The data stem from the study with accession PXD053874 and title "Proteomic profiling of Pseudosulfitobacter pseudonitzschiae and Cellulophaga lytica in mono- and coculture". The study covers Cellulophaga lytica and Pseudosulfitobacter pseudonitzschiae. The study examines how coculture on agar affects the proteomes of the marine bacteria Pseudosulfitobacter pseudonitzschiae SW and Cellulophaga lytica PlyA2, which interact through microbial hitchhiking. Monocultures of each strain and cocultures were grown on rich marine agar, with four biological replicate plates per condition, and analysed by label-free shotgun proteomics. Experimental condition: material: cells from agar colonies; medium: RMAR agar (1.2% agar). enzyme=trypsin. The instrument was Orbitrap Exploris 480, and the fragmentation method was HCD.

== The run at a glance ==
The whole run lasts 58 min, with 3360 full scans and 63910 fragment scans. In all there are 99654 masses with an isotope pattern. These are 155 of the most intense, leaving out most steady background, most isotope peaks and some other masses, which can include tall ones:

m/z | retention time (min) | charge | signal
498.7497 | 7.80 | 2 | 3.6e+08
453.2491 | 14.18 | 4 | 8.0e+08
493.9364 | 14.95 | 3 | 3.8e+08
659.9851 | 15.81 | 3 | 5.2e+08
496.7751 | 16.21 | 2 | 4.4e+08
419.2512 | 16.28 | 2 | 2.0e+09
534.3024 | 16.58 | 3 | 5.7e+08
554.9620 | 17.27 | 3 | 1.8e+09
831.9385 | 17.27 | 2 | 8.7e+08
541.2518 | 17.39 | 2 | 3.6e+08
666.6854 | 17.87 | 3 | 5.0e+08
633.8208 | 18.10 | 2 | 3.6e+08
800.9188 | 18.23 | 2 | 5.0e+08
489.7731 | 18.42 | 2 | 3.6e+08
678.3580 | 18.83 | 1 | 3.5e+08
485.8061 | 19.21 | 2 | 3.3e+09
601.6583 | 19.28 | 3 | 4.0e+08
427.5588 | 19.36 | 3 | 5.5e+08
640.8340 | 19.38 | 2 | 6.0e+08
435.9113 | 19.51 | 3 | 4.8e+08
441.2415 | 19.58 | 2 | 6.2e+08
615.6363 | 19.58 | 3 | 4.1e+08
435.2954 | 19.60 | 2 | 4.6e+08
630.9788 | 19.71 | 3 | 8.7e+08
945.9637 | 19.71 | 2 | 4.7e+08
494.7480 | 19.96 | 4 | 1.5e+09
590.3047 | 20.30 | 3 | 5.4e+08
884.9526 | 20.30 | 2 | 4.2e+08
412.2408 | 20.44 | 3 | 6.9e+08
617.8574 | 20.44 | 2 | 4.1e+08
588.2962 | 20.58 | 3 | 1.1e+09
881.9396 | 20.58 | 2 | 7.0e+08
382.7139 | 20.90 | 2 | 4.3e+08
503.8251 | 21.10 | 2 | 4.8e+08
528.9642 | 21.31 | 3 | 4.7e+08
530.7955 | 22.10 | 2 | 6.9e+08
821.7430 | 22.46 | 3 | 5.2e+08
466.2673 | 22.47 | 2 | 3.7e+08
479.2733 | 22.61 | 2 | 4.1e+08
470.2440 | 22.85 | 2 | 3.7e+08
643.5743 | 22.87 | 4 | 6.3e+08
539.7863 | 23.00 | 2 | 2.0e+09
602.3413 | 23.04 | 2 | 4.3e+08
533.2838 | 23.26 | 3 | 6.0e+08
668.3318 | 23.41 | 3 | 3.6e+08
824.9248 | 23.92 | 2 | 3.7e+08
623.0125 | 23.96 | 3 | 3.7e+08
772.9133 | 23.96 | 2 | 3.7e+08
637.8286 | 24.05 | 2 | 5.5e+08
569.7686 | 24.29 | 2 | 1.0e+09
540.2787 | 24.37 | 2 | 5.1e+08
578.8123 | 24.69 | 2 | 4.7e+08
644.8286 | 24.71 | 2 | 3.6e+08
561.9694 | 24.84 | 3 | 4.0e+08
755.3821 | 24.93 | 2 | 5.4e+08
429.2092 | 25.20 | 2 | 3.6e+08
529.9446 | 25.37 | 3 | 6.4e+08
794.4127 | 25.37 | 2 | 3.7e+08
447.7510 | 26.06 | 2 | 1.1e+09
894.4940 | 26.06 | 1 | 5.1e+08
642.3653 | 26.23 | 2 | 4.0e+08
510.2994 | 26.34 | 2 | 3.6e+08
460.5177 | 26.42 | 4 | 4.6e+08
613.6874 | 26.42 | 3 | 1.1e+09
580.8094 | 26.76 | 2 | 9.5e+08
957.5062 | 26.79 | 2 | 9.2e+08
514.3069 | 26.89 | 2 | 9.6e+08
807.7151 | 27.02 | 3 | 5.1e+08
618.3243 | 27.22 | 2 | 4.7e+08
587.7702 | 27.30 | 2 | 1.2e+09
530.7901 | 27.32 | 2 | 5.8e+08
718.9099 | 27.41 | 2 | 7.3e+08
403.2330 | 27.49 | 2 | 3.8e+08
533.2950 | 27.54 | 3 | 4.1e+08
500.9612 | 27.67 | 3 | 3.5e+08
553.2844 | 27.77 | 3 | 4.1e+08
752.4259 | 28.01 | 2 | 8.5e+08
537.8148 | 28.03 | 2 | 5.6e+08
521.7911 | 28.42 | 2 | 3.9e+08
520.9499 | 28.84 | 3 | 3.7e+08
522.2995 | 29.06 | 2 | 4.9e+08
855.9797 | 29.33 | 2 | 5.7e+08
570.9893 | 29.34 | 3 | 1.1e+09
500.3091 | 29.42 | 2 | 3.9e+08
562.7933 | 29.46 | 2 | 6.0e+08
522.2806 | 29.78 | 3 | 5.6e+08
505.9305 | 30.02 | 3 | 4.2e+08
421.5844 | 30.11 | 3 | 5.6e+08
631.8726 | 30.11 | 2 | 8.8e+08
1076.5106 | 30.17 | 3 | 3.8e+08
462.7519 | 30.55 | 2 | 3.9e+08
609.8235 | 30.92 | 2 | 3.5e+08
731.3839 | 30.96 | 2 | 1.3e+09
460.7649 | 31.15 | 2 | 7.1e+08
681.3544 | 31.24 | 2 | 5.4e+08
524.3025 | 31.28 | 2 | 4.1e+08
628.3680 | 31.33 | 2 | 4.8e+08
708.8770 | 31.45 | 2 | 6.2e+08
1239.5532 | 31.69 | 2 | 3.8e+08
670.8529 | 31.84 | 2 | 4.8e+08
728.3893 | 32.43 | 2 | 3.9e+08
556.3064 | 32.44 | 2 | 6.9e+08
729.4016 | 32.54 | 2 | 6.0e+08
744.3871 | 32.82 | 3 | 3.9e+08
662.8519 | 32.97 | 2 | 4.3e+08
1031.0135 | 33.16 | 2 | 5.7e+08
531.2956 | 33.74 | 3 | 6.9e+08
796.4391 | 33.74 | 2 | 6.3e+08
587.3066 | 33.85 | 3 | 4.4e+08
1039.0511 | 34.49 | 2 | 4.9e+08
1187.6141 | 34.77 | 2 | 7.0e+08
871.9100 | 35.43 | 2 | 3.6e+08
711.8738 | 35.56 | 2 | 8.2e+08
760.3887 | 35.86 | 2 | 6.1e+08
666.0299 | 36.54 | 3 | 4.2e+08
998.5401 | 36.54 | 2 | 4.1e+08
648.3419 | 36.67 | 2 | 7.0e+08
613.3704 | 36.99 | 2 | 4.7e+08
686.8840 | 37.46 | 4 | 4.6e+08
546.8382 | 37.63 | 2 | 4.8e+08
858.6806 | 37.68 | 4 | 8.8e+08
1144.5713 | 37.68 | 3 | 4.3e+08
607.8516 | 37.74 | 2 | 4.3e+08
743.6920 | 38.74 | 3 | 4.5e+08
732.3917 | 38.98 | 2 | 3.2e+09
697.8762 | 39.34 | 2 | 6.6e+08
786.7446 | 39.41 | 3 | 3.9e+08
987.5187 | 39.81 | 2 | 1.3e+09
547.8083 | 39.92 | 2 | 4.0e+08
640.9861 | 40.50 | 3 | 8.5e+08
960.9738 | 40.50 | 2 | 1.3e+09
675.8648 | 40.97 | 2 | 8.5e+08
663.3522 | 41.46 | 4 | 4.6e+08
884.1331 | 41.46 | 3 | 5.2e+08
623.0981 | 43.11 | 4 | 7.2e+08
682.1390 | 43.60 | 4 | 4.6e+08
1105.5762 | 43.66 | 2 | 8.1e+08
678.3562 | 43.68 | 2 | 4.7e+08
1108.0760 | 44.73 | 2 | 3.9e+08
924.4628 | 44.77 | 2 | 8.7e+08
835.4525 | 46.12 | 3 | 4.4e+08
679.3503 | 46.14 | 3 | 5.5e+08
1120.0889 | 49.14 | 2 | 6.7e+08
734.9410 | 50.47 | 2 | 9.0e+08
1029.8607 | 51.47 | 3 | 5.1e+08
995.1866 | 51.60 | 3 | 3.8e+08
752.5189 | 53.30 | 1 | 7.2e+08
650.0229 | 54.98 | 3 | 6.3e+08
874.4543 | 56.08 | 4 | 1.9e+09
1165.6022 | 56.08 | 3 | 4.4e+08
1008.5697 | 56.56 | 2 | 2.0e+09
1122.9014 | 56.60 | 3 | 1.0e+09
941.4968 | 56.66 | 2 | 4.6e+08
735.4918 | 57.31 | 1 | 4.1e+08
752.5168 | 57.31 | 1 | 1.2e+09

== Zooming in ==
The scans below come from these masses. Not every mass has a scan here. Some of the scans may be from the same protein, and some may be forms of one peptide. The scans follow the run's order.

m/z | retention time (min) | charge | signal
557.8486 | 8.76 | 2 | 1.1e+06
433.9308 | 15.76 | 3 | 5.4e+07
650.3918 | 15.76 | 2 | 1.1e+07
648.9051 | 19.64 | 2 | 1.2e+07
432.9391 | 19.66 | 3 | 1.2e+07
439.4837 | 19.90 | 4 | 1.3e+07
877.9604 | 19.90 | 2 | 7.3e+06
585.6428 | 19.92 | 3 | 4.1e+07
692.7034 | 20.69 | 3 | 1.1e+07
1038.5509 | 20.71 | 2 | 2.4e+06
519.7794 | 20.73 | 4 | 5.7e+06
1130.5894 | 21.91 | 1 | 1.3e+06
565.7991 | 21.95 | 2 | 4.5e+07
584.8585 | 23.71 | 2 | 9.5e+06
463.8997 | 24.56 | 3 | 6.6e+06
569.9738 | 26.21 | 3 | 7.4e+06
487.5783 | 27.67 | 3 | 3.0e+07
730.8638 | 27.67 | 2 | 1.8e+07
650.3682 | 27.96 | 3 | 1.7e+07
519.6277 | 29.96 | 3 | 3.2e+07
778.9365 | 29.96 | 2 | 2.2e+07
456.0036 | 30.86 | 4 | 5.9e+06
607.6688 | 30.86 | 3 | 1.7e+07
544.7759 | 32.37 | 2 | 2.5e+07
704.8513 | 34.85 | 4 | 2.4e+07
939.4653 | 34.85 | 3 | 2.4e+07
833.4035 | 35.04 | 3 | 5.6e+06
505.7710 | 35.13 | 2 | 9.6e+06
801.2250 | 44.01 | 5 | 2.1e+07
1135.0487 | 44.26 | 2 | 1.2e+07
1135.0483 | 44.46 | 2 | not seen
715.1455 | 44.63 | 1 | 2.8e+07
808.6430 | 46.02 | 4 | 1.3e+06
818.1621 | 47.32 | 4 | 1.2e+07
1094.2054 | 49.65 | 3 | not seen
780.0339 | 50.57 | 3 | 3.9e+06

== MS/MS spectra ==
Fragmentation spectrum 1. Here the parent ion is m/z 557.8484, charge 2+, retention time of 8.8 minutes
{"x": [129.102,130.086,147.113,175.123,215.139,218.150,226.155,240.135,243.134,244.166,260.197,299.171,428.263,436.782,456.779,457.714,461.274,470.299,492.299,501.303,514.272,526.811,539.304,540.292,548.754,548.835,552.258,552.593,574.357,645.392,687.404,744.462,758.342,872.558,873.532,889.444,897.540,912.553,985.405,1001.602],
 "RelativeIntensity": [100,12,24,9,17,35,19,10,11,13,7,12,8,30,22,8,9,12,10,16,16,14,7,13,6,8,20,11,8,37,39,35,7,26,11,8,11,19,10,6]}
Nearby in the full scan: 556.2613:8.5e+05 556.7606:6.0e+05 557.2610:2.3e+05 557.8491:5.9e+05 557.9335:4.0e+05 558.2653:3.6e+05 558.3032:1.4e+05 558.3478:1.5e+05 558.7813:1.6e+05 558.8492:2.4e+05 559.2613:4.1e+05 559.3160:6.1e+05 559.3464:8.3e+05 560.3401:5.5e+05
Sequence: IEKVAIKDAK - firm
Annotated peaks:
mz,ion
129.102,y1-H2O
645.392,y6
744.462,y7
218.150,y2
436.782,y8^2
872.558,y8
147.113,y1
215.139,a2
501.303,y9^2
470.299,b4
130.086,y1-NH3
243.134,b2
897.540,b8
492.299,y9-H2O^2
461.274,y4
574.357,y5
548.835,precursor-H2O^2
1001.602,y9

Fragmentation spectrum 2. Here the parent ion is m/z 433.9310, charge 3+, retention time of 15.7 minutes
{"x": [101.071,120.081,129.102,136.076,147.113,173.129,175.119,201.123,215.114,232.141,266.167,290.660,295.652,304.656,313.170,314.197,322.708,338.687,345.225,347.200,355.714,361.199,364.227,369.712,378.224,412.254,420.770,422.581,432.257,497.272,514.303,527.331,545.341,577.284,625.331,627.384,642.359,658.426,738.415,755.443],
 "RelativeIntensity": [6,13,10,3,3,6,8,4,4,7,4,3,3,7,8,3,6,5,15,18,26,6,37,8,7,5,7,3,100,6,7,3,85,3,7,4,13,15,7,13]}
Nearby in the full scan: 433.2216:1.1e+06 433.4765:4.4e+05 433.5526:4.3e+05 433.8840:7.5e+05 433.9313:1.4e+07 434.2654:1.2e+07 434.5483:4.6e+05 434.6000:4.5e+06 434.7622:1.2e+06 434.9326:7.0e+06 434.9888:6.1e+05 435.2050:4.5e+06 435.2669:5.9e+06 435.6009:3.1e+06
Sequence: KKEQQILSIGR - firm
Annotated peaks:
mz,ion
432.257,y4
545.341,y5
345.225,y3
658.426,y6
642.359,b5
755.443,b6
129.102,b2^2
369.712,b6-NH3^2
313.170,b5-NH3^2
175.119,y1
625.331,b5-NH3
738.415,b6-NH3
378.224,b6^2
514.303,b4
232.141,y2
173.129,int. LS-CO
497.272,b4-NH3
101.071,imm(Q)
215.114,y2-NH3
201.123,int. LS
527.331,y5-H2O

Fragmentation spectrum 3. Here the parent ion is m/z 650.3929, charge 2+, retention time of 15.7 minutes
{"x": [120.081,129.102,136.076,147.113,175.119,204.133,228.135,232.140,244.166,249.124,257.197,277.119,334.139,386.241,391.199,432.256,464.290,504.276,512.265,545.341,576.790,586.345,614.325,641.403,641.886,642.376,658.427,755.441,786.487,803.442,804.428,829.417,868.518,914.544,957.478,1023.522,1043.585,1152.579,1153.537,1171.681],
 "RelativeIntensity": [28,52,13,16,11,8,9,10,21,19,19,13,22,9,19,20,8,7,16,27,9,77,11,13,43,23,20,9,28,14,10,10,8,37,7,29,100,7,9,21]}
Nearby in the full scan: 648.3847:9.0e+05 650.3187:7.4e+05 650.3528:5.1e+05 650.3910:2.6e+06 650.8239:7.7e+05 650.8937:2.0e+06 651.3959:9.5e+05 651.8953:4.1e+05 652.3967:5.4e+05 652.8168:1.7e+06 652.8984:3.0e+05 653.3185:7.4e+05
Same neutral mass as scan 2, at another charge and at about the same time. Shared peaks include that scan's b6, y1, y2, y4, y5 and y6.
Sequence: KKEQQILSIGR - firm
Annotated peaks:
mz,ion
1043.585,y9
586.345,y10^2
914.544,y8
786.487,y7
545.341,y5
1171.681,y10
658.427,y6
432.256,y4
257.197,b2
641.403,y6-NH3
175.119,y1
232.140,y2
386.241,b3
755.441,b6
868.518,b7

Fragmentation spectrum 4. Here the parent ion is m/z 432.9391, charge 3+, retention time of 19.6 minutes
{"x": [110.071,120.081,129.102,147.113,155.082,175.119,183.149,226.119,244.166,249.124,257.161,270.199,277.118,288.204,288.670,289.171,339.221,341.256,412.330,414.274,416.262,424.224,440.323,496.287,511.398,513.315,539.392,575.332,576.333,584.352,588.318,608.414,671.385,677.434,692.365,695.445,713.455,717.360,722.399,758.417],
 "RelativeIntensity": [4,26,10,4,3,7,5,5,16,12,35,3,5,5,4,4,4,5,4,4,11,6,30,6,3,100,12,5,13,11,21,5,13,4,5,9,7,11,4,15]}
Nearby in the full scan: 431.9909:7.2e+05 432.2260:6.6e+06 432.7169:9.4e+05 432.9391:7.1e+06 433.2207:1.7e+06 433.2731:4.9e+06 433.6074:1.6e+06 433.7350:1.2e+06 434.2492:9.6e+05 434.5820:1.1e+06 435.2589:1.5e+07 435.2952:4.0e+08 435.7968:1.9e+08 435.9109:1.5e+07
Sequence: KIVVVSSAPQIR - firm
Annotated peaks:
mz,ion
513.315,y4
257.161,y4^2
440.323,b4
758.417,y7
671.385,y6
539.392,b5
416.262,y3
584.352,y5
695.445,b7-H2O
713.455,b7
175.119,y1
496.287,y4-NH3
608.414,b6-H2O
288.204,y2
226.119,int. PQ
341.256,b3
412.330,a4
270.199,b5^2
511.398,a5

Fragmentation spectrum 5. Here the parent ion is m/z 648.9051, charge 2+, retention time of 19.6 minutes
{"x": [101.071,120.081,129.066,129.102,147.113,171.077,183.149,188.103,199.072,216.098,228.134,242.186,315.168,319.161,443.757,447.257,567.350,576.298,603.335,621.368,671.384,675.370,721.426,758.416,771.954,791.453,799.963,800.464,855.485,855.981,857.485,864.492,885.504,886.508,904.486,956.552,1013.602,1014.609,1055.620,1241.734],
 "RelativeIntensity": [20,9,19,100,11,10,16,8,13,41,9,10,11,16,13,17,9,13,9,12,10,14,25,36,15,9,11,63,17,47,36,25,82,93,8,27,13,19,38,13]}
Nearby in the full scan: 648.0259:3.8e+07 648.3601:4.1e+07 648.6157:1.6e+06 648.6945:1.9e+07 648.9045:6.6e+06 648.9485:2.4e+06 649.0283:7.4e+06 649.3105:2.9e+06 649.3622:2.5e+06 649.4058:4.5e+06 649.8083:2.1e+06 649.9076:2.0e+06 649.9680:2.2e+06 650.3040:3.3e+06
Sequence: KIVVVSSAPQIR - good
Annotated peaks:
mz,ion
1055.620,y10
758.416,y7
857.485,y8
956.552,y9
101.071,imm(Q)
242.186,b2
671.384,y6
Another precursor seems to contribute: TNQGTSINLKPIVEKGDK (3+, m/z 648.03): y1 147.113, b2 216.098, y3 319.161, y4 447.257, y5 576.298, y6 675.370, y8 885.504, y9 1013.602

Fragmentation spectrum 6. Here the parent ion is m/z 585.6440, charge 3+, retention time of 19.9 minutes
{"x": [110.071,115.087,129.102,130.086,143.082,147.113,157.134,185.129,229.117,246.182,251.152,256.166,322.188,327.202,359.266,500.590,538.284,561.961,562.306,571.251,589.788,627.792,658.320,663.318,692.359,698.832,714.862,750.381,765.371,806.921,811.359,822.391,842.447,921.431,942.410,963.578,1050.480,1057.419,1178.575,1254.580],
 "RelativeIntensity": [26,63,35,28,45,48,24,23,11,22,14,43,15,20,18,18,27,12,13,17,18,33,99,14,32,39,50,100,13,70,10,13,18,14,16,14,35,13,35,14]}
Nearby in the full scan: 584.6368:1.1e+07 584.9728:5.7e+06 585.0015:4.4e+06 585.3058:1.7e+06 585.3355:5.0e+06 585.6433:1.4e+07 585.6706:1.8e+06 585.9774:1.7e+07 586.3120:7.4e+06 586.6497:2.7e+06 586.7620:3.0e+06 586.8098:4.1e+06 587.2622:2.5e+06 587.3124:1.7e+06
Sequence: AALALHKENDSMDIVK - firm
Annotated peaks:
mz,ion
750.381,y13^2
658.320,y11^2
806.921,y14^2
115.087,a2
714.862,y12^2
147.113,y1
143.082,b2
256.166,b3
698.832,b13^2
129.102,y1-H2O
1178.575,y10
1050.480,y9
692.359,y6
130.086,y1-NH3
538.284,y14^3
110.071,imm(H)
157.134,int. AL-CO
185.129,int. AL
246.182,y2
327.202,b4
500.590,y13^3
359.266,y3
842.447,y15^2
589.788,y10^2
322.188,int. ALH
251.152,int. LH
921.431,y8
561.961,y15^3
229.117,int. DI

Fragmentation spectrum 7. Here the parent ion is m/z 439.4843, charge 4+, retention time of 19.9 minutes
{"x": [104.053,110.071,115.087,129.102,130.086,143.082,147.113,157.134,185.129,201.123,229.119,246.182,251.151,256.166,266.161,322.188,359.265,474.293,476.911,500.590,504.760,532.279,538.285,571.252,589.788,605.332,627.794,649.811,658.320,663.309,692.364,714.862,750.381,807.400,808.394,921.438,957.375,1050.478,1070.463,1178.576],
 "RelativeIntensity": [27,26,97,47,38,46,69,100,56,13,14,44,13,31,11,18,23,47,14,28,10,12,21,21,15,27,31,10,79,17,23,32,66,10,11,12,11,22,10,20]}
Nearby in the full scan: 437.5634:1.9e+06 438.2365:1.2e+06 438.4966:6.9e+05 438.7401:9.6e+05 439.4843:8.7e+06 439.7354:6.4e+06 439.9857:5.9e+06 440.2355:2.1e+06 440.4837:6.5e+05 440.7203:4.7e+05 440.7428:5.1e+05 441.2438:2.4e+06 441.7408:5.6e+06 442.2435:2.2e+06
Same neutral mass as scan 6, at another charge and at about the same time. Recurring here: that scan's y9, y10, y10^2, y11^2, y12^2, y13^2, y13^3 and y14^3.
Sequence: AALALHKENDSMDIVK - firm
Annotated peaks:
mz,ion
157.134,int. AL-CO
115.087,a2
658.320,y11^2
147.113,y1
750.381,y13^2
185.129,int. AL
129.102,y1-H2O
474.293,y4
143.082,b2
246.182,y2
130.086,y1-NH3
714.862,y12^2
256.166,b3
500.590,y13^3
605.332,y5
104.053,imm(M)
110.071,imm(H)
359.265,y3
692.364,y6
1050.478,y9
538.285,y14^3
1178.576,y10
322.188,int. ALH
589.788,y10^2
229.119,int. DI
476.911,y12^3
251.151,int. LH
201.123,int. DI-CO
921.438,y8
532.279,b10^2
266.161,int. HK
807.400,y7
649.811,y11-NH3^2

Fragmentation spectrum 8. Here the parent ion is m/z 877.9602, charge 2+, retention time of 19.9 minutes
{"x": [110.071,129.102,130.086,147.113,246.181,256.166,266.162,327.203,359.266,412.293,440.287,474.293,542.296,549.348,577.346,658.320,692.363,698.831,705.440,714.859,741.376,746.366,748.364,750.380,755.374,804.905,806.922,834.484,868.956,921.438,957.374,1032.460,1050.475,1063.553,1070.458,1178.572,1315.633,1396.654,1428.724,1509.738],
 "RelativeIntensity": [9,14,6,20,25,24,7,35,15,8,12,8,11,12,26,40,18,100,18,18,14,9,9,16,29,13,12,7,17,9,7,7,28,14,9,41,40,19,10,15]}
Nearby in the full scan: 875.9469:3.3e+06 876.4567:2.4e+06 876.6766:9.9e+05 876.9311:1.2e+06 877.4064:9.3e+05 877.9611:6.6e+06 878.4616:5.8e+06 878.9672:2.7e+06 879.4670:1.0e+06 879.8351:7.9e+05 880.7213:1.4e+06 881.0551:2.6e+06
The same neutral mass as scan 7, at another charge and at about the same time. Recurring here: scan 7's y4, y6, y8, y9, y10, y11^2, y12^2 and y13^2.
Sequence: AALALHKENDSMDIVK - firm
Annotated peaks:
mz,ion
698.831,b13^2
1178.572,y10
658.320,y11^2
1315.633,y11
327.203,b4
755.374,b14^2
1050.475,y9
577.346,b6
246.181,y2
256.166,b3
147.113,y1
1396.654,b13
714.859,y12^2
692.363,y6
705.440,b7
868.956,precursor-H2O^2
750.380,y13^2
1509.738,b14
359.266,y3
1063.553,b10
129.102,y1-H2O
741.376,y13-H2O^2
804.905,b15^2
806.922,y14^2
549.348,a6
440.287,b5
1428.724,y12
110.071,imm(H)
921.438,y8
746.366,b14-H2O^2
412.293,a5
474.293,y4
266.162,int. HK
834.484,b8
1032.460,y9-H2O
130.086,y1-NH3

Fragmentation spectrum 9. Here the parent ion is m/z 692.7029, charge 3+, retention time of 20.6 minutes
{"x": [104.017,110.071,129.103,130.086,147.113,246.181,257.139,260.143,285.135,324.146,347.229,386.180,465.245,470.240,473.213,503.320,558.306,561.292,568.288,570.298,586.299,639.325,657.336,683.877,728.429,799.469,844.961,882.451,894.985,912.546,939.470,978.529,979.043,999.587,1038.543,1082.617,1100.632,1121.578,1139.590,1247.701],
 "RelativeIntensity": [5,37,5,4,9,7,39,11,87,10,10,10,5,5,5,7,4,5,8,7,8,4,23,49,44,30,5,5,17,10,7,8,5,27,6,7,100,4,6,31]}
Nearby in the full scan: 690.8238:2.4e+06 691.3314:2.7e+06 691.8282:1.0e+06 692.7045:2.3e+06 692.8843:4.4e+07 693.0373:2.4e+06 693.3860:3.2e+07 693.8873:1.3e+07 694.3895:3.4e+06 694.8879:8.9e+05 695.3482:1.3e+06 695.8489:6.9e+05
Sequence: C[+71.0371]LTQVNRPDKEVVNYVK - tentative
Annotated peaks:
mz,ion
894.985,y15^2
260.143,a2
147.113,y1
246.181,y2
129.103,y1-H2O
130.086,y1-NH3
Another precursor seems to contribute: HFTSIAPQGVTVK (2+, m/z 692.88): b2 285.135, y3 347.229, b3 386.180, b4 473.213, y5 503.320, b5 586.299, b6 657.336, y7 728.429, y8 799.469, b8 882.451, y9 912.546, b9 939.470, y10 999.587, b10 1038.543, y11 1100.632, b11 1139.590, y12 1247.701

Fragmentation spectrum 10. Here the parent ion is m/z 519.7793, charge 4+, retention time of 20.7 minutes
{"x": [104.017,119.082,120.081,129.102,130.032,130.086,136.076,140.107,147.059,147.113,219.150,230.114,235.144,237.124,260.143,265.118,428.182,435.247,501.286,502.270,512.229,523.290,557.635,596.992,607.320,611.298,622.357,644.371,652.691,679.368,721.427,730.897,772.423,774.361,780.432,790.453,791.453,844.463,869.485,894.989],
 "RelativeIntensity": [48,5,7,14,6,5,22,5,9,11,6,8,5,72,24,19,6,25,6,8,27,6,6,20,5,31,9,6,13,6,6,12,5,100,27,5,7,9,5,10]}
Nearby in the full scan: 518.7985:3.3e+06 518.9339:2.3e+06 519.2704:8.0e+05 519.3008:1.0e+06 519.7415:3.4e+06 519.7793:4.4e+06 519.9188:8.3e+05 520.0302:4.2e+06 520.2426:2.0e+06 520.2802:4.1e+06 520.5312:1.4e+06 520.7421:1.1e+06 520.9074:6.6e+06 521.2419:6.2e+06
Sequence: C[+71.0371]LTQVNRPDKEVVNYVK - good
Annotated peaks:
mz,ion
780.432,y13^2
260.143,a2
136.076,imm(Y)
596.992,y15^3
129.102,y1-H2O
730.897,y12^2
147.113,y1
894.989,y15^2
844.463,y14^2
622.357,y5
147.059,a1
523.290,y4
721.427,y6
130.086,y1-NH3

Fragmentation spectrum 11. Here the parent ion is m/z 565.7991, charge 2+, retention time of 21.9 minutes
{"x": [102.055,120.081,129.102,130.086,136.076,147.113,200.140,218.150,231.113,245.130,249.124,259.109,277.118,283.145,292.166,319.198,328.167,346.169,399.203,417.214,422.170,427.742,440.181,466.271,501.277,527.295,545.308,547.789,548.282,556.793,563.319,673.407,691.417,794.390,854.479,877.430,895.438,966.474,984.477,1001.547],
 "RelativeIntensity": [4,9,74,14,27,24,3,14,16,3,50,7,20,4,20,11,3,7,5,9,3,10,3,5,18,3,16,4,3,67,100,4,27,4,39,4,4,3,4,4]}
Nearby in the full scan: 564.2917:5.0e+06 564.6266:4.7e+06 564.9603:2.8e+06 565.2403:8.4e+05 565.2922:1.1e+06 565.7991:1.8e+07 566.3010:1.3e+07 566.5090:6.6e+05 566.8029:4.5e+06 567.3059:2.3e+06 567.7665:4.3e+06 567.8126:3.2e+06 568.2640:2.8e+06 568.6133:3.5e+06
Sequence: EFYKPFTAK - firm
Annotated peaks:
mz,ion
563.319,y5
129.102,y1-H2O
556.793,precursor-H2O^2
249.124,a2
854.479,y7
136.076,imm(Y)
691.417,y6
147.113,y1
292.166,int. YK
277.118,b2
501.277,y8^2
545.308,y5-H2O
218.150,y2
130.086,y1-NH3
319.198,y3
427.742,y7^2
120.081,imm(F)
417.214,int. PFTA
259.109,b2-H2O
466.271,y4
102.055,a1
673.407,y6-H2O
794.390,b6-H2O
984.477,b8
895.438,b7-H2O
1001.547,y8
422.170,b3-H2O
440.181,b3
966.474,b8-H2O
200.140,y2-H2O
245.130,int. PF

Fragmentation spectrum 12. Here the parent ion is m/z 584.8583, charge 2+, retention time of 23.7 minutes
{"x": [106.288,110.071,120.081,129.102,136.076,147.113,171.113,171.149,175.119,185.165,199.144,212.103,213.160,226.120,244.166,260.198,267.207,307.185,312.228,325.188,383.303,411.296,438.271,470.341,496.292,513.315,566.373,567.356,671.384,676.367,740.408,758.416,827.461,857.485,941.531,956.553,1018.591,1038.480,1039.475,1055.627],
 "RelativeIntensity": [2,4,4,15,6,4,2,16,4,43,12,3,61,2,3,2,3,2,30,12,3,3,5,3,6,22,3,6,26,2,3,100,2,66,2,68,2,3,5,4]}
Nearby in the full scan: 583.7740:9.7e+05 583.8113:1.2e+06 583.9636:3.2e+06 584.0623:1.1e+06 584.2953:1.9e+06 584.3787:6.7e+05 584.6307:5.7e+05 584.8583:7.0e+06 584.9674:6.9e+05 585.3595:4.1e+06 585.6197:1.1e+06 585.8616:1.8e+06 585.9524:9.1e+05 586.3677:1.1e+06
Against scan 4, this peptide measures about 128.09 Da lighter. Recurring here: scan 4's y1, y4, y6 and y7. Moved by the same mass: that scan's b3 to 213.160 (b2 here), b4 to 312.228 (b3 here), b5 to 411.296 (b4 here).
Sequence: IVVVSSAPQIR - firm
Annotated peaks:
mz,ion
758.416,y7
956.553,y9
857.485,y8
213.160,b2
185.165,a2
312.228,b3
671.384,y6
513.315,y4
171.149,int. VV-CO
199.144,int. VV
567.356,b6-H2O
496.292,y4-NH3
1055.627,y10
175.119,y1
740.408,y7-H2O
383.303,a4
411.296,b4
226.120,int. PQ

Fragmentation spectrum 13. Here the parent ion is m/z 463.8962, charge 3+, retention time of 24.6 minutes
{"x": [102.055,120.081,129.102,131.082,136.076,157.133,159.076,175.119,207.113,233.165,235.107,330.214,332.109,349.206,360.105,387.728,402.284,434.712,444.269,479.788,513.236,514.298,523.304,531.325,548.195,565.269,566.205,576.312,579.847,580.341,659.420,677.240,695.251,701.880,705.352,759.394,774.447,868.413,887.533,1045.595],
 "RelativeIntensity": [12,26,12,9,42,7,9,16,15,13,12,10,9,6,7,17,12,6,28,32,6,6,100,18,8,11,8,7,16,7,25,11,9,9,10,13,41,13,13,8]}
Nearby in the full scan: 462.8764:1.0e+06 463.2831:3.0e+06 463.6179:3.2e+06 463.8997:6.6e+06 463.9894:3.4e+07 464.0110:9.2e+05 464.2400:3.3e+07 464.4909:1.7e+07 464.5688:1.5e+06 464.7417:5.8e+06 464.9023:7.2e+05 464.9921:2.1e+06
Sequence: FINFYEGKSER - fair
Annotated peaks:
mz,ion
136.076,imm(Y)
120.081,imm(F)
175.119,y1
233.165,a2
868.413,y7
102.055,imm(E)
565.269,y9^2
705.352,y6
576.312,y5
434.712,y7^2

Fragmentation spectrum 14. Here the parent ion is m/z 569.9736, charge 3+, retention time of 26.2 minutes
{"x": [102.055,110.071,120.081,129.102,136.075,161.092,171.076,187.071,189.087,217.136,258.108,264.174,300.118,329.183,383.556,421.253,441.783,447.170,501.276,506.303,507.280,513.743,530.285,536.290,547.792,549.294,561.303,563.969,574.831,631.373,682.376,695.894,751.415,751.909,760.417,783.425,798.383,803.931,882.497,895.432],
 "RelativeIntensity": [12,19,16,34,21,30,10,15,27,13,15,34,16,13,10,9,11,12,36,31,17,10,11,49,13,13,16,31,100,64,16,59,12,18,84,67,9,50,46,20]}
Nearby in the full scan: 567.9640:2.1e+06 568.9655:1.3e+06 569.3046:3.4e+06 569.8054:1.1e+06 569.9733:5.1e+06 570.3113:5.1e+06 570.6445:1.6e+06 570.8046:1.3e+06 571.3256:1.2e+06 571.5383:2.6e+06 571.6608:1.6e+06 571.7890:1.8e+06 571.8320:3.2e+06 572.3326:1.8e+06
Sequence: TSEELHEILEVRPR - firm
Annotated peaks:
mz,ion
574.831,y9^2
760.417,y12^2
631.373,y10^2
695.894,y11^2
803.931,y13^2
536.290,y13^3
264.174,y4^2
506.303,y8^2
563.969,precursor-H2O^3
161.092,a2
189.087,b2
110.071,imm(H)
751.909,y12-NH3^2
507.280,y12^3
300.118,b3-H2O
447.170,b4
102.055,imm(E)
751.415,y12-H2O^2
441.783,y7^2
171.076,b2-H2O

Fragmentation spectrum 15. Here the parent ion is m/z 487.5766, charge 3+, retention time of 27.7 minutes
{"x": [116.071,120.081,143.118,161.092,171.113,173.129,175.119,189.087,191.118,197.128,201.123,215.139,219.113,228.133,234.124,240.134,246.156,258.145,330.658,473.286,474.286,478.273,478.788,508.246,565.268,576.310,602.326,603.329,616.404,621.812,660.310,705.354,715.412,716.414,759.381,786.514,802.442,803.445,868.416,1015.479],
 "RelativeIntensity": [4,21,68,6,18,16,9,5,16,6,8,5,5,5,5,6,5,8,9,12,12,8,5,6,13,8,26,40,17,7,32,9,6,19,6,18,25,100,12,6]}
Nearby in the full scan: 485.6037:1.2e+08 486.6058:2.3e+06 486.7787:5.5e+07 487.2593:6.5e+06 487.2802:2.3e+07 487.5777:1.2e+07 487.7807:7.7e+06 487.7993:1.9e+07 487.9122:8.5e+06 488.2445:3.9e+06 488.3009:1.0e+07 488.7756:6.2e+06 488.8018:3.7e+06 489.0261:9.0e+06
Sequence: AFINFYEGKSER - firm
Annotated peaks:
mz,ion
120.081,imm(F)
191.118,a2
565.268,y9^2
868.416,y7
705.354,y6
175.119,y1
576.310,y5
621.812,y10^2
508.246,y8^2
1015.479,y8
219.113,b2
Another precursor seems to contribute: GISLENIAR (2+, m/z 486.78): b2 171.113, y2 246.156, b3 258.145, y4 473.286, y5 602.326, y6 715.412, y7 802.442

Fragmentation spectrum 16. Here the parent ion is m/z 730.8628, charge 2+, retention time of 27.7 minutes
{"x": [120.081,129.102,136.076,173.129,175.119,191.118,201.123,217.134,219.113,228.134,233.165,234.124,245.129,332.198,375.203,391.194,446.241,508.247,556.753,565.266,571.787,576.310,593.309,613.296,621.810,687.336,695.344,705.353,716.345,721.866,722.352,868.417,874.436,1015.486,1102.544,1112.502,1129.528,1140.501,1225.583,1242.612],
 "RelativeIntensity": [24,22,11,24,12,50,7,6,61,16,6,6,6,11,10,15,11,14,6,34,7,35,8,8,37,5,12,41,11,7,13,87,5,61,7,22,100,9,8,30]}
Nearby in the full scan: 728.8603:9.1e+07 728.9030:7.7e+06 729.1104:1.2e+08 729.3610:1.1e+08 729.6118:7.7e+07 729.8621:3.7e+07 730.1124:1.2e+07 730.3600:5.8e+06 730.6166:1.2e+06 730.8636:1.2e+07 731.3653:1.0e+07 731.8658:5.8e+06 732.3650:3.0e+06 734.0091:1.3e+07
The same neutral mass as scan 15, at another charge and at about the same time. Shared peaks include scan 15's y1, y5, y6, y7, y8, y8^2, y9^2 and y10^2.
Sequence: AFINFYEGKSER - firm
Annotated peaks:
mz,ion
1129.528,y9
868.417,y7
219.113,b2
1015.486,y8
191.118,a2
705.353,y6
621.810,y10^2
576.310,y5
565.266,y9^2
1242.612,y10
120.081,imm(F)
1112.502,y9-NH3
228.134,int. IN
391.194,y3
508.247,y8^2
722.352,precursor-NH3^2
175.119,y1
695.344,y11^2
332.198,b3
446.241,b4
136.076,imm(Y)
375.203,int. FIN
1225.583,y10-NH3
593.309,b5
613.296,y10-NH3^2
556.753,y9-NH3^2
687.336,y6-H2O

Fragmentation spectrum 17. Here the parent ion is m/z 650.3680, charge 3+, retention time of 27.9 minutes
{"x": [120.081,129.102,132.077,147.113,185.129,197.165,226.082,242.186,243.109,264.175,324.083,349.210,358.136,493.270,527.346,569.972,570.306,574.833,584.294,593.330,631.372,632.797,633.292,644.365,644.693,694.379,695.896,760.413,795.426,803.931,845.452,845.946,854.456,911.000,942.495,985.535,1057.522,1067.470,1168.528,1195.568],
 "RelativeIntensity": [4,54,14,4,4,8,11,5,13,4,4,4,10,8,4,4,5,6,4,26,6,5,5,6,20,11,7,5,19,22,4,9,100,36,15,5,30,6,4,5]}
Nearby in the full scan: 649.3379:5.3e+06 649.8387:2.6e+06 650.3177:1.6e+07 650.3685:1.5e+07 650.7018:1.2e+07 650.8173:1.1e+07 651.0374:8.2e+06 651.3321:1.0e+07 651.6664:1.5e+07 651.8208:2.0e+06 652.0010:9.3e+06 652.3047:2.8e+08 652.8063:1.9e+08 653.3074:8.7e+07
Relative to scan 14, this peptide measures about 241.18 Da heavier. Recurring here: that scan's y4^2, y9^2, y10^2, y11^2, y12^2 and y13^2.
Sequence: KITSEELHEILEVRPR - firm
Annotated peaks:
mz,ion
854.456,y14^2
911.000,y15^2
803.931,y13^2
644.693,precursor-NH3^3
795.426,y13-NH3^2
845.946,y14-NH3^2
695.896,y11^2
644.365,precursor-H2O^3
631.372,y10^2
574.833,y9^2
760.413,y12^2
242.186,b2
570.306,y14^3 M+1
264.175,y4^2
569.972,y14^3
527.346,y4
845.452,y14-H2O^2
Another precursor seems to contribute: NQDFTTPFTTK (2+, m/z 650.32): y1 147.113, b2 243.109, y3 349.210, b3 358.136, y5 593.330, y6 694.379, y8 942.495, y9 1057.522

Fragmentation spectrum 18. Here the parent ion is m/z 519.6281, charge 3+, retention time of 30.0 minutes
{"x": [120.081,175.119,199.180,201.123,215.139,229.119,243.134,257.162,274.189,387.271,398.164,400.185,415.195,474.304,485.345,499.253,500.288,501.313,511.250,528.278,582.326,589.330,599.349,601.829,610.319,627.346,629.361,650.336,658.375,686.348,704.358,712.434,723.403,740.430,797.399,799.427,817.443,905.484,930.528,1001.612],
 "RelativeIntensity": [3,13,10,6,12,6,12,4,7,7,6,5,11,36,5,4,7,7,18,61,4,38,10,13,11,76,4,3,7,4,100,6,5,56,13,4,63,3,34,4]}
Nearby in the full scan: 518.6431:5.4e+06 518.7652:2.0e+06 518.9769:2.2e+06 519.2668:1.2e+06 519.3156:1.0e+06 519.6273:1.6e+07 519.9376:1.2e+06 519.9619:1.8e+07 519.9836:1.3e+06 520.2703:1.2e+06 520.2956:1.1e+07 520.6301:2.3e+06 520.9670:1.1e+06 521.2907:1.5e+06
Sequence: KGDNLVIIDDSIVR - firm
Annotated peaks:
mz,ion
704.358,y6
627.346,b6
817.443,y7
528.278,b5
740.430,b7
589.330,y5
474.304,y4
930.528,y8
511.250,b5-NH3
175.119,y1
610.319,b6-NH3
415.195,b4
599.349,a6
387.271,y3
274.189,y2
398.164,b4-NH3
712.434,a7
201.123,int. SI
229.119,int. ID
400.185,int. GDNL
723.403,b7-NH3
257.162,y2-NH3
686.348,y6-H2O
799.427,y7-H2O

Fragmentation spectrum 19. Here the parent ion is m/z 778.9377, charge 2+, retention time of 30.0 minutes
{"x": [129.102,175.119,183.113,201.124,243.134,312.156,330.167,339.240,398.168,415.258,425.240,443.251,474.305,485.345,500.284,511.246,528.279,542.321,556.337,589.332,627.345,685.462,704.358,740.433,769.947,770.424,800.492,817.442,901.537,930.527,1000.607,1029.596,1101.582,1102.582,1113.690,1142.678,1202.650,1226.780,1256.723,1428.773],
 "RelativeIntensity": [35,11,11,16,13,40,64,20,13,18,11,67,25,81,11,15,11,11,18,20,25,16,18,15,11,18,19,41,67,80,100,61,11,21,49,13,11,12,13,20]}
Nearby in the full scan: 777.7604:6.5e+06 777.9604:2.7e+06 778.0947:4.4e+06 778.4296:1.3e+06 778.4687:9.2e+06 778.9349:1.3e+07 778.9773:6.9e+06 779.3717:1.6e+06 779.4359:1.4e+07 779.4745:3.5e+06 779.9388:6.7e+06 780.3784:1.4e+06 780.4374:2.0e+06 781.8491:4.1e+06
Same neutral mass as scan 18, in a different charge state and at about the same time. Recurring here: scan 18's b6, b7, y1, y4, y5, y6, y7 and y8.
Sequence: KGDNLVIIDDSIVR - firm
Annotated peaks:
mz,ion
930.527,y8
1029.596,y9
817.442,y7
627.345,b6
474.305,y4
1428.773,y13
589.332,y5
770.424,precursor-NH3^2
704.358,y6
740.433,b7
1256.723,y11
398.168,b4-NH3
1142.678,y10
500.284,a5
528.279,b5
175.119,y1
Another precursor seems to contribute: LSELIVTDSIPLKK (2+, m/z 778.47): b2 201.124, b3 330.167, b4 443.251, y4 485.345, b5 556.337, y6 685.462, y7 800.492, y8 901.537, y9 1000.607, y10 1113.690, y11 1226.780

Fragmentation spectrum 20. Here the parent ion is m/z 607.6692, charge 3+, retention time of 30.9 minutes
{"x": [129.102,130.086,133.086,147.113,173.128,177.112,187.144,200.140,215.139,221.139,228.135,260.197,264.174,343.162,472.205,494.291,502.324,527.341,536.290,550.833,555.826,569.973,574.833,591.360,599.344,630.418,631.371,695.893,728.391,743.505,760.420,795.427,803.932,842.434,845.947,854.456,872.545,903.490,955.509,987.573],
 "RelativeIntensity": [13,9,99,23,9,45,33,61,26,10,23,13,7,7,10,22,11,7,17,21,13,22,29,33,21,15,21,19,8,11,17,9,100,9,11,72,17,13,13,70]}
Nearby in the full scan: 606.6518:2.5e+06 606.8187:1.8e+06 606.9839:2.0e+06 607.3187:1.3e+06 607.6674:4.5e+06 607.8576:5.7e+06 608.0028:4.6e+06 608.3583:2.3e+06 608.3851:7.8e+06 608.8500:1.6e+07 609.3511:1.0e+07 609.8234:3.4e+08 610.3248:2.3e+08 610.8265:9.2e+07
Relative to scan 14, the neutral mass is about 113.09 Da heavier. Recurring here: scan 14's y4^2, y9^2, y10^2, y11^2, y12^2, y13^2 and y13^3.
Sequence: ITSEELHEILEVRPR - firm
Annotated peaks:
mz,ion
803.932,y13^2
854.456,y14^2
187.144,a2
574.833,y9^2
215.139,b2
569.973,y14^3
631.371,y10^2
695.893,y11^2
760.420,y12^2
536.290,y13^3
845.947,y14-NH3^2
795.427,y13-NH3^2
264.174,y4^2
527.341,y4
Another precursor seems to contribute: NLDEIKEILK (2+, m/z 607.86): y1 147.113, b2 228.135, y2 260.197, b3 343.162, b4 472.205, y4 502.324, y5 630.418, y6 743.505, y7 872.545, b8 955.509, y8 987.573

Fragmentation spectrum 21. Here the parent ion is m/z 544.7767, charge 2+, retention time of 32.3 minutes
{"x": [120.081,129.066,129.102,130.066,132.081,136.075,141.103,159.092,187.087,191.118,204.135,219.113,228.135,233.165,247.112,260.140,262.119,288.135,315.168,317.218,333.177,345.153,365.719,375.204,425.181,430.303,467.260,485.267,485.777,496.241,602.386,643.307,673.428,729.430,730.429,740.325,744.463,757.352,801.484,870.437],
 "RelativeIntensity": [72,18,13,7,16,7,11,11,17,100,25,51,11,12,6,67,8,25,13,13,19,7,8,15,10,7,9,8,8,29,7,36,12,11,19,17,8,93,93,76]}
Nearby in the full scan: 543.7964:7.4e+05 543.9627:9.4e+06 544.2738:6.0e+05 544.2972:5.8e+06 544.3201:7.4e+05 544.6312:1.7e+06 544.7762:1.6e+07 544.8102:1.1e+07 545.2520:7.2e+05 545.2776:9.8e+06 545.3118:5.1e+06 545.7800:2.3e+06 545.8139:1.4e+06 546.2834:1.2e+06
Against scan 15, this peptide measures about 372.17 Da lighter. The peaks in common include that scan's b2. Moved by the same mass: scan 15's y5 to 204.135 (y2 here), y6 to 333.177 (y3 here), y7 to 496.241 (y4 here), y8 to 643.307 (y5 here).
Sequence: AFINFYEGK - firm
Annotated peaks:
mz,ion
191.118,a2
757.352,y6
870.437,y7
120.081,imm(F)
219.113,b2
643.307,y5
496.241,y4
204.135,y2
333.177,y3
740.325,y6-NH3
375.204,int. FIN
129.102,y1-H2O
315.168,y3-H2O
228.135,int. IN
425.181,int. NFY
262.119,int. NF
136.075,imm(Y)

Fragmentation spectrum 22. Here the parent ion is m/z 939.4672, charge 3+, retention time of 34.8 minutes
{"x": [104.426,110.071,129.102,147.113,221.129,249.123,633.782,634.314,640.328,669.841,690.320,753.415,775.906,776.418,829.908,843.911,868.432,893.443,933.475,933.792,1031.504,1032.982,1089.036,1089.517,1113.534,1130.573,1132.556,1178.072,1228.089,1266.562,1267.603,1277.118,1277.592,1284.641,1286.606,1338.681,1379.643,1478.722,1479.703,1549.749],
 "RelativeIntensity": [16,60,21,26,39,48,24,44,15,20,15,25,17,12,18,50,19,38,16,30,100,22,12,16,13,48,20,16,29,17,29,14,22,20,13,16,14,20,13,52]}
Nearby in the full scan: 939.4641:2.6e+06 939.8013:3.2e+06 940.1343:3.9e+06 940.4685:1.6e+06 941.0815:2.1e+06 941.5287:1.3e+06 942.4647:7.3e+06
Sequence: TFITQDSSRDDLVAHVYDISYGSVK - firm
Annotated peaks:
mz,ion
1031.504,y9
110.071,imm(H)
1549.749,b14
843.911,b15^2
1130.573,y10
249.123,b2
634.314,y11^2
221.129,a2
893.443,b16^2
933.792,precursor-NH3^3
1228.089,y22^2
147.113,y1
753.415,y7
633.782,b11^2
1277.592,b23-NH3^2
129.102,y1-H2O
1478.722,b13
1284.641,y23^2
669.841,y12^2
1132.556,b20^2
868.432,y8
1266.562,b11
775.906,y14^2
1338.681,y12
933.475,precursor-H2O^3
640.328,y6
690.320,b12^2
1379.643,b12
1277.118,b23-H2O^2
1113.534,y20^2
1089.036,b19^2

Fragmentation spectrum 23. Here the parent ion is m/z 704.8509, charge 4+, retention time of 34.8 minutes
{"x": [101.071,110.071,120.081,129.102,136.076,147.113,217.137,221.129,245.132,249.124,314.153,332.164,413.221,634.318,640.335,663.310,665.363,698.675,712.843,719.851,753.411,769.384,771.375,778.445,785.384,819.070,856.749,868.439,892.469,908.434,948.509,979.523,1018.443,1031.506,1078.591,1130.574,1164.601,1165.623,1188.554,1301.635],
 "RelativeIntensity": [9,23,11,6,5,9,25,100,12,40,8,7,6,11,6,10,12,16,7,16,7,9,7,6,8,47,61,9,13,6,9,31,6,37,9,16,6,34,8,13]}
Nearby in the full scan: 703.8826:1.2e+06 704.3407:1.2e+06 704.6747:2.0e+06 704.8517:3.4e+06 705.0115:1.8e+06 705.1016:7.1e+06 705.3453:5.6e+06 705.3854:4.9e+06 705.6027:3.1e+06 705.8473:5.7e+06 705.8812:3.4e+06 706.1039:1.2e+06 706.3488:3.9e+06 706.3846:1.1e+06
The same neutral mass as scan 22, in a different charge state and at about the same time. Recurring here: scan 22's b2, y1, y6, y7, y8, y9, y10 and y11^2.
Sequence: TFITQDSSRDDLVAHVYDISYGSVK - good
Annotated peaks:
mz,ion
221.129,a2
856.749,y23^3
819.070,y22^3
249.124,b2
1031.506,y9
110.071,imm(H)
1130.574,y10
634.318,y11^2
120.081,imm(F)
101.071,imm(Q)
147.113,y1
868.439,y8
785.384,y21^3
753.411,y7
129.102,y1-H2O
640.335,y6
136.076,imm(Y)
Another precursor seems to contribute: MLSVSNLSVQFGK (2+, m/z 705.38): b2 245.132, b3 332.164, y6 665.363, y7 778.445, y9 979.523, y10 1078.591, y11 1165.623

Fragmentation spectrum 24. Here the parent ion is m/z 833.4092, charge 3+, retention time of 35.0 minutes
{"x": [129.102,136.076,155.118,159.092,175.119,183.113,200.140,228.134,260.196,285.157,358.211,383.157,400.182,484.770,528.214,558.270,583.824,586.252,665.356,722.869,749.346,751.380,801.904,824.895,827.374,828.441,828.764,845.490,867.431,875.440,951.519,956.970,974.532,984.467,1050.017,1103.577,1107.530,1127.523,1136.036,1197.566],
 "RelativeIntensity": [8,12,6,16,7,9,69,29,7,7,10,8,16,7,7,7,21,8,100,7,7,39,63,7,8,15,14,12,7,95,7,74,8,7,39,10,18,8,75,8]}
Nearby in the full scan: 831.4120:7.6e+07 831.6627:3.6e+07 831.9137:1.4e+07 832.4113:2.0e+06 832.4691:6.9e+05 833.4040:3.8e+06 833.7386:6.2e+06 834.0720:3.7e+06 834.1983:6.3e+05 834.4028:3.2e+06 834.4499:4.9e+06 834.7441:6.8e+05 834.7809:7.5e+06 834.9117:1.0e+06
Sequence: NLGDWYFTGDYPTPGGNRVVNR - good
Annotated peaks:
mz,ion
665.356,y12^2
875.440,y16^2
1136.036,y20^2
956.970,y17^2
200.140,a2
801.904,y15^2
751.380,y14^2
1050.017,y18^2
228.134,b2
583.824,y11^2
1107.530,y19^2
400.182,b4
159.092,imm(W)
136.076,imm(Y)
1127.523,y20-NH3^2
383.157,b4-NH3
722.869,y13^2
951.519,y9-NH3
484.770,y9^2
285.157,b3
175.119,y1

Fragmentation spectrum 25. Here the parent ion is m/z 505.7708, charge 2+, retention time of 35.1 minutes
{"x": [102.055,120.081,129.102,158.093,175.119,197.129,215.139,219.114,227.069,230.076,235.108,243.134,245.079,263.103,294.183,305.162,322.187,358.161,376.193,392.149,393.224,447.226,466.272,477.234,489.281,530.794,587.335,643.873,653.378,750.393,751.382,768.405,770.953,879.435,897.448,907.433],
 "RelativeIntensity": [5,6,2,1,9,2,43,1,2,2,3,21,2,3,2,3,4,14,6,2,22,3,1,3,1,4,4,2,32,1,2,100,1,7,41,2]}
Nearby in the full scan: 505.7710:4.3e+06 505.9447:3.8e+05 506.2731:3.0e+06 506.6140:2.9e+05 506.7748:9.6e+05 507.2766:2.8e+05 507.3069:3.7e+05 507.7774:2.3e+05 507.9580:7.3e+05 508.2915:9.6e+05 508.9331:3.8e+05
Sequence: LEDFIAFR - firm
Annotated peaks:
mz,ion
768.405,y6
215.139,a2
897.448,y7
653.378,y5
393.224,y3
243.134,b2
358.161,b3
175.119,y1
879.435,y7-H2O
120.081,imm(F)
102.055,imm(E)
322.187,y2
305.162,y2-NH3
235.108,int. DF-CO
447.226,int. DFIA
263.103,int. DF
751.382,y6-NH3
245.079,int. ED
392.149,int. EDF
750.393,y6-H2O
219.114,int. AF
158.093,y1-NH3
489.281,y4-NH3

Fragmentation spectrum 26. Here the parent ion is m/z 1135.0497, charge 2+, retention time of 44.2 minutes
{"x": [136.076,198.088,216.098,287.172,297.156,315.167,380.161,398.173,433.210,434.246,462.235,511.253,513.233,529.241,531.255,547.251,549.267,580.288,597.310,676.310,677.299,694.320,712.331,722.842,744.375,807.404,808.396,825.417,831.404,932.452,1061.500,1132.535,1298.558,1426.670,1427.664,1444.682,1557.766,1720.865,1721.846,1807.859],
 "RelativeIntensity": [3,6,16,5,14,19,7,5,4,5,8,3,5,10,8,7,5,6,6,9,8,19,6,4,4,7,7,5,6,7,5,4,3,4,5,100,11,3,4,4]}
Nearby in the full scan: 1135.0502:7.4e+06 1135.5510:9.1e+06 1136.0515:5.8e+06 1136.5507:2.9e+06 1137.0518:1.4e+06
Sequence: NTVFSYIPNTAETSFYGMVK - firm
Annotated peaks:
mz,ion
1444.682,y13
694.320,b6-H2O
315.167,b3
216.098,b2
297.156,b3-H2O
1557.766,y14
531.255,b5-H2O
462.235,b4
932.452,y8
380.161,int. FSY-H2O
808.396,b7-NH3
807.404,b7-H2O
831.404,y7
198.088,b2-H2O
712.331,b6
597.310,y5
549.267,b5
825.417,b7
398.173,int. FSY
434.246,y4
1427.664,y13-NH3
287.172,a3
1061.500,y9
513.233,int. PNTAE
1132.535,y10
744.375,y6
722.842,y13^2
1807.859,y16
1426.670,y13-H2O
511.253,int. FSYI
136.076,imm(Y)

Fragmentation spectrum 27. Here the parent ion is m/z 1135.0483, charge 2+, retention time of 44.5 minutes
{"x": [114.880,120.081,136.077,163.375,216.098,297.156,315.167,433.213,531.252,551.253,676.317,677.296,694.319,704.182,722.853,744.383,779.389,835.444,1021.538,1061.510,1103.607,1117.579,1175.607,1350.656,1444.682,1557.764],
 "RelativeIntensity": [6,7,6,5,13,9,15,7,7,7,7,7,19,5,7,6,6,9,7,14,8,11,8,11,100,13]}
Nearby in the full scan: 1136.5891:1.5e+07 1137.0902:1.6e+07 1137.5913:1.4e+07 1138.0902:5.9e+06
The same precursor as scan 26 and at about the same time. The peaks in common include that scan's b2, b3, y6, y9, y13, y13^2 and y14.
Sequence: NTVFSYIPNTAETSFYGMVK - good
Annotated peaks:
mz,ion
1444.682,y13
694.319,b6-H2O
315.167,b3
1061.510,y9
216.098,b2
1557.764,y14
297.156,b3-H2O
120.081,imm(F)
531.252,b5-H2O
722.853,y13^2
744.383,y6
779.389,y14^2
136.077,imm(Y)

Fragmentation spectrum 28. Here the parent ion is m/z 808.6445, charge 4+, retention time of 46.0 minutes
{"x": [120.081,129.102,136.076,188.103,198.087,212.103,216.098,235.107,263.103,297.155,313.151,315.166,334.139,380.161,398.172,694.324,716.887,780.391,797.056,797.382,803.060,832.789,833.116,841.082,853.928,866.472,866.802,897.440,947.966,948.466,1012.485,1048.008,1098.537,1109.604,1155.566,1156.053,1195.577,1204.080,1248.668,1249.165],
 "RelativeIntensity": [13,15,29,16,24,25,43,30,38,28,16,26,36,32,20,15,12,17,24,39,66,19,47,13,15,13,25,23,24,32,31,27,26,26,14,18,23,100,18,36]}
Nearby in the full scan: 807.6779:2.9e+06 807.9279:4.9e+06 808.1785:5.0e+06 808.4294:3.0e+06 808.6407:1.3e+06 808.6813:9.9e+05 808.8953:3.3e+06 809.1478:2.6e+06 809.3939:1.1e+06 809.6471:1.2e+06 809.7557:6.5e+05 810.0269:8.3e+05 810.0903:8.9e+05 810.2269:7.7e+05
Compared with scan 26, this peptide measures about 962.46 Da heavier. Shared peaks include that scan's b2 and b3. Moved by the same mass, divided by the ion's charge: scan 26's y13^2 to 1204.080 (y21^2 here).
Sequence: NTVFSYIPNTAETSFYGMVKEAQNHLNR - good
Annotated peaks:
mz,ion
1204.080,y21^2
803.060,y21^3
216.098,b2
948.466,y16^2 M+1
380.161,int. FSY-H2O
1012.485,y17^2
235.107,int. FS
136.076,imm(Y)
297.155,b3-H2O
1048.008,y18^2
1098.537,y19^2
315.166,b3
212.103,int. PN
947.966,y16^2
198.087,b2-H2O
897.440,y15^2
1195.577,y21-NH3^2
398.172,int. FSY
780.391,y13^2
188.103,a2
313.151,int. PNT
853.928,y14^2
694.324,b6-H2O
1155.566,y20^2
120.081,imm(F)

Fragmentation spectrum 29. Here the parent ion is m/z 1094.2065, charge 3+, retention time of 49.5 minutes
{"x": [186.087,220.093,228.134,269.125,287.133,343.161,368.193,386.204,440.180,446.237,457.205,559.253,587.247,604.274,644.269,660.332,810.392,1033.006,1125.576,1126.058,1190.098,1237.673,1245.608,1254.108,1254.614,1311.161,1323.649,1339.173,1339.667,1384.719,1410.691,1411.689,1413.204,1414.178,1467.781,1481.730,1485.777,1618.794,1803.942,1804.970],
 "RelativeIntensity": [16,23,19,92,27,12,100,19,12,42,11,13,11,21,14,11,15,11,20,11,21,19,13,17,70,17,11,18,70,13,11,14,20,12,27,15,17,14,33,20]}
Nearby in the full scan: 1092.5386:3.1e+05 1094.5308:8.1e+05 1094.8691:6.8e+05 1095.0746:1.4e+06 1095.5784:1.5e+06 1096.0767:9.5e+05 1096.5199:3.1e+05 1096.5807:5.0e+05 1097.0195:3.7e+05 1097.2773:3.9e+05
Sequence: no confident match

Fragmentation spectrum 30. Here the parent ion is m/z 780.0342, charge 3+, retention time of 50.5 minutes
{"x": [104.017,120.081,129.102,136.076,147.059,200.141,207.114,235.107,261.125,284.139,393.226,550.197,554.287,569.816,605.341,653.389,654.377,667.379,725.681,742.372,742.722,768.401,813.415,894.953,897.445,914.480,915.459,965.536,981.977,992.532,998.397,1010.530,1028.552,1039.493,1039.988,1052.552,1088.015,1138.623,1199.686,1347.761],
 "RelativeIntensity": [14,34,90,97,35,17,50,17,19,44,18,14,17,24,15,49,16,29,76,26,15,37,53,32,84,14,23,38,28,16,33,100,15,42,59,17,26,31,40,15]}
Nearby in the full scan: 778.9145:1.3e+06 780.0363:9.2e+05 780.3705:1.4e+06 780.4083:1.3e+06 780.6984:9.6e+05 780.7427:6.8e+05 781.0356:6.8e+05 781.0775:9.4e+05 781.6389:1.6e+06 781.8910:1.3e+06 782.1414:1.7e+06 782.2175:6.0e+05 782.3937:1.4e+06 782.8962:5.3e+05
Against scan 25, the neutral mass is about 1327.55 Da heavier. Recurring here: scan 25's y3, y5, y6 and y7.
Sequence: YPDC[+71.0371]YGIDMAKLEDFIAFR - good
Annotated peaks:
mz,ion
1010.530,y8
136.076,imm(Y)
897.445,y7
725.681,y18^3
1039.988,y17^2 M+1
813.415,y14^2
653.389,y5
1039.493,y17^2
768.401,y6
120.081,imm(F)
998.397,b8
894.953,y15^2
1138.623,y9
981.977,y16^2
1088.015,y18^2
569.816,y9^2
261.125,b2
393.226,y3
200.141,int. AK
992.532,y8-H2O
605.341,y10^2
550.197,b4

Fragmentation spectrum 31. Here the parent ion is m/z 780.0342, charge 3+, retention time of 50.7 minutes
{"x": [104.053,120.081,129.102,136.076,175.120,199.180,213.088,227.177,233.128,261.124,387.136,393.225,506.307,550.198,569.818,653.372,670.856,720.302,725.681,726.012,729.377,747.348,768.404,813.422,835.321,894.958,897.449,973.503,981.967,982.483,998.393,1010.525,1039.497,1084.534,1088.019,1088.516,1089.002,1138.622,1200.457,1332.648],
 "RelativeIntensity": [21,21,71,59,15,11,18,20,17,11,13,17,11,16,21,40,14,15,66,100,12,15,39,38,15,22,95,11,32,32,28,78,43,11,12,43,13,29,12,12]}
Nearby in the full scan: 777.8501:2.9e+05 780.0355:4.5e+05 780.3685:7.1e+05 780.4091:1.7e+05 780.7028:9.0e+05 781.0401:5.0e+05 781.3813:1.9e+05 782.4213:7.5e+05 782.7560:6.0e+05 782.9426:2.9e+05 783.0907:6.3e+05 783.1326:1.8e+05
The same precursor as scan 30 and at about the same time. Recurring here: scan 30's y9, y9^2, y14^2, y15^2, y16^2, y17^2, y18^2 and y18^3.
Sequence: YPDC[+71.0371]YGIDMAKLEDFIAFR - good
Annotated peaks:
mz,ion
726.012,y18^3 M+1
897.449,y7
1010.525,y8
725.681,y18^3
136.076,imm(Y)
1039.497,y17^2
653.372,y5
768.404,y6
813.422,y14^2
981.967,y16^2
1138.622,y9
998.393,b8
894.958,y15^2
120.081,imm(F)
569.818,y9^2
104.053,imm(M)
213.088,int. PD
233.128,a2
393.225,y3
550.198,b4
720.302,int. PDC[+71.0371]YGI
175.120,y1
670.856,y11^2
387.136,int. PDC[+71.0371]
1088.019,y18^2
1200.457,b10
506.307,y4
261.124,b2

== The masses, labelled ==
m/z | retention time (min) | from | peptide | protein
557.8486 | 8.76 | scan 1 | IEKVAIKDAK | Amidophosphoribosyltransferase (F0RGP7)
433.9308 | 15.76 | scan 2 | KKEQQILSIGR | Amidophosphoribosyltransferase (F0RGP7)
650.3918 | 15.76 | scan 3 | KKEQQILSIGR | Amidophosphoribosyltransferase (F0RGP7)
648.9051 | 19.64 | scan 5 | KIVVVSSAPQIR | Amidophosphoribosyltransferase (F0RGP7)
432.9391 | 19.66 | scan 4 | KIVVVSSAPQIR | Amidophosphoribosyltransferase (F0RGP7)
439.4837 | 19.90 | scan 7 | AALALHKENDSMDIVK | Amidophosphoribosyltransferase (F0RGP7)
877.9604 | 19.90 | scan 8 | AALALHKENDSMDIVK | Amidophosphoribosyltransferase (F0RGP7)
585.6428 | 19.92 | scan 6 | AALALHKENDSMDIVK | Amidophosphoribosyltransferase (F0RGP7)
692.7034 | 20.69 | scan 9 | C[+71.0371]LTQVNRPDKEVVNYVK (uncertain) | Amidophosphoribosyltransferase (F0RGP7), if the peptide is right
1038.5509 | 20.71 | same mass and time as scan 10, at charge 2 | C[+71.0371]LTQVNRPDKEVVNYVK | Amidophosphoribosyltransferase (F0RGP7)
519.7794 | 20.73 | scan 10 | C[+71.0371]LTQVNRPDKEVVNYVK | Amidophosphoribosyltransferase (F0RGP7)
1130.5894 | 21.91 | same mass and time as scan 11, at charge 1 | EFYKPFTAK | Amidophosphoribosyltransferase (F0RGP7)
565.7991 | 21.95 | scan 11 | EFYKPFTAK | Amidophosphoribosyltransferase (F0RGP7)
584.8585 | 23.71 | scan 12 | IVVVSSAPQIR | Amidophosphoribosyltransferase (F0RGP7)
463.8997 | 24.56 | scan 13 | FINFYEGKSER (uncertain) | Amidophosphoribosyltransferase (F0RGP7), if the peptide is right
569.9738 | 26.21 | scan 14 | TSEELHEILEVRPR | Amidophosphoribosyltransferase (F0RGP7)
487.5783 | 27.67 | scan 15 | AFINFYEGKSER | Amidophosphoribosyltransferase (F0RGP7)
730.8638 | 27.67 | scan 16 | AFINFYEGKSER | Amidophosphoribosyltransferase (F0RGP7)
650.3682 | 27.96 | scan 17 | KITSEELHEILEVRPR | Amidophosphoribosyltransferase (F0RGP7)
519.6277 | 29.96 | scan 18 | KGDNLVIIDDSIVR | Amidophosphoribosyltransferase (F0RGP7)
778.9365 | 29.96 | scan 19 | KGDNLVIIDDSIVR | Amidophosphoribosyltransferase (F0RGP7)
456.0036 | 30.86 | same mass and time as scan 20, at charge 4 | ITSEELHEILEVRPR | Amidophosphoribosyltransferase (F0RGP7)
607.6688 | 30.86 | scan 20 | ITSEELHEILEVRPR | Amidophosphoribosyltransferase (F0RGP7)
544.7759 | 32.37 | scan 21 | AFINFYEGK | Amidophosphoribosyltransferase (F0RGP7)
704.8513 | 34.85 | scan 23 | TFITQDSSRDDLVAHVYDISYGSVK | Amidophosphoribosyltransferase (F0RGP7)
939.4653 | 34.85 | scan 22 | TFITQDSSRDDLVAHVYDISYGSVK | Amidophosphoribosyltransferase (F0RGP7)
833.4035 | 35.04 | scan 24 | NLGDWYFTGDYPTPGGNRVVNR | Amidophosphoribosyltransferase (F0RGP7)
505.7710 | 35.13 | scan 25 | LEDFIAFR | Amidophosphoribosyltransferase (F0RGP7)
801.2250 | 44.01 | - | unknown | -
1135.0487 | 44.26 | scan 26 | NTVFSYIPNTAETSFYGMVK | Amidophosphoribosyltransferase (F0RGP7)
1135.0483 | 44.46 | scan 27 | NTVFSYIPNTAETSFYGMVK | Amidophosphoribosyltransferase (F0RGP7)
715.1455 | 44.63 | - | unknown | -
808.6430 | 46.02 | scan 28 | NTVFSYIPNTAETSFYGMVKEAQNHLNR | Amidophosphoribosyltransferase (F0RGP7)
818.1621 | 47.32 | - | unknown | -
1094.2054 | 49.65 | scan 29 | unknown | -
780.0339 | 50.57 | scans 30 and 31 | YPDC[+71.0371]YGIDMAKLEDFIAFR | Amidophosphoribosyltransferase (F0RGP7)

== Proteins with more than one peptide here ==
- Scans 1, 2, 3, 4, 5, 6, 7, 8, 10, 11, 12, 14, 15, 16, 17, 18, 19, 20, 21, 22, 23, 24, 25, 26, 27, 28, 30 and 31: 19 peptides of Amidophosphoribosyltransferase (Celly_1248, F0RGP7). These scans cover residues 360-424, 427-465, 484-530, 536-561 and 597-630 of its 632 residues. Scans 9 and 13 may belong here too.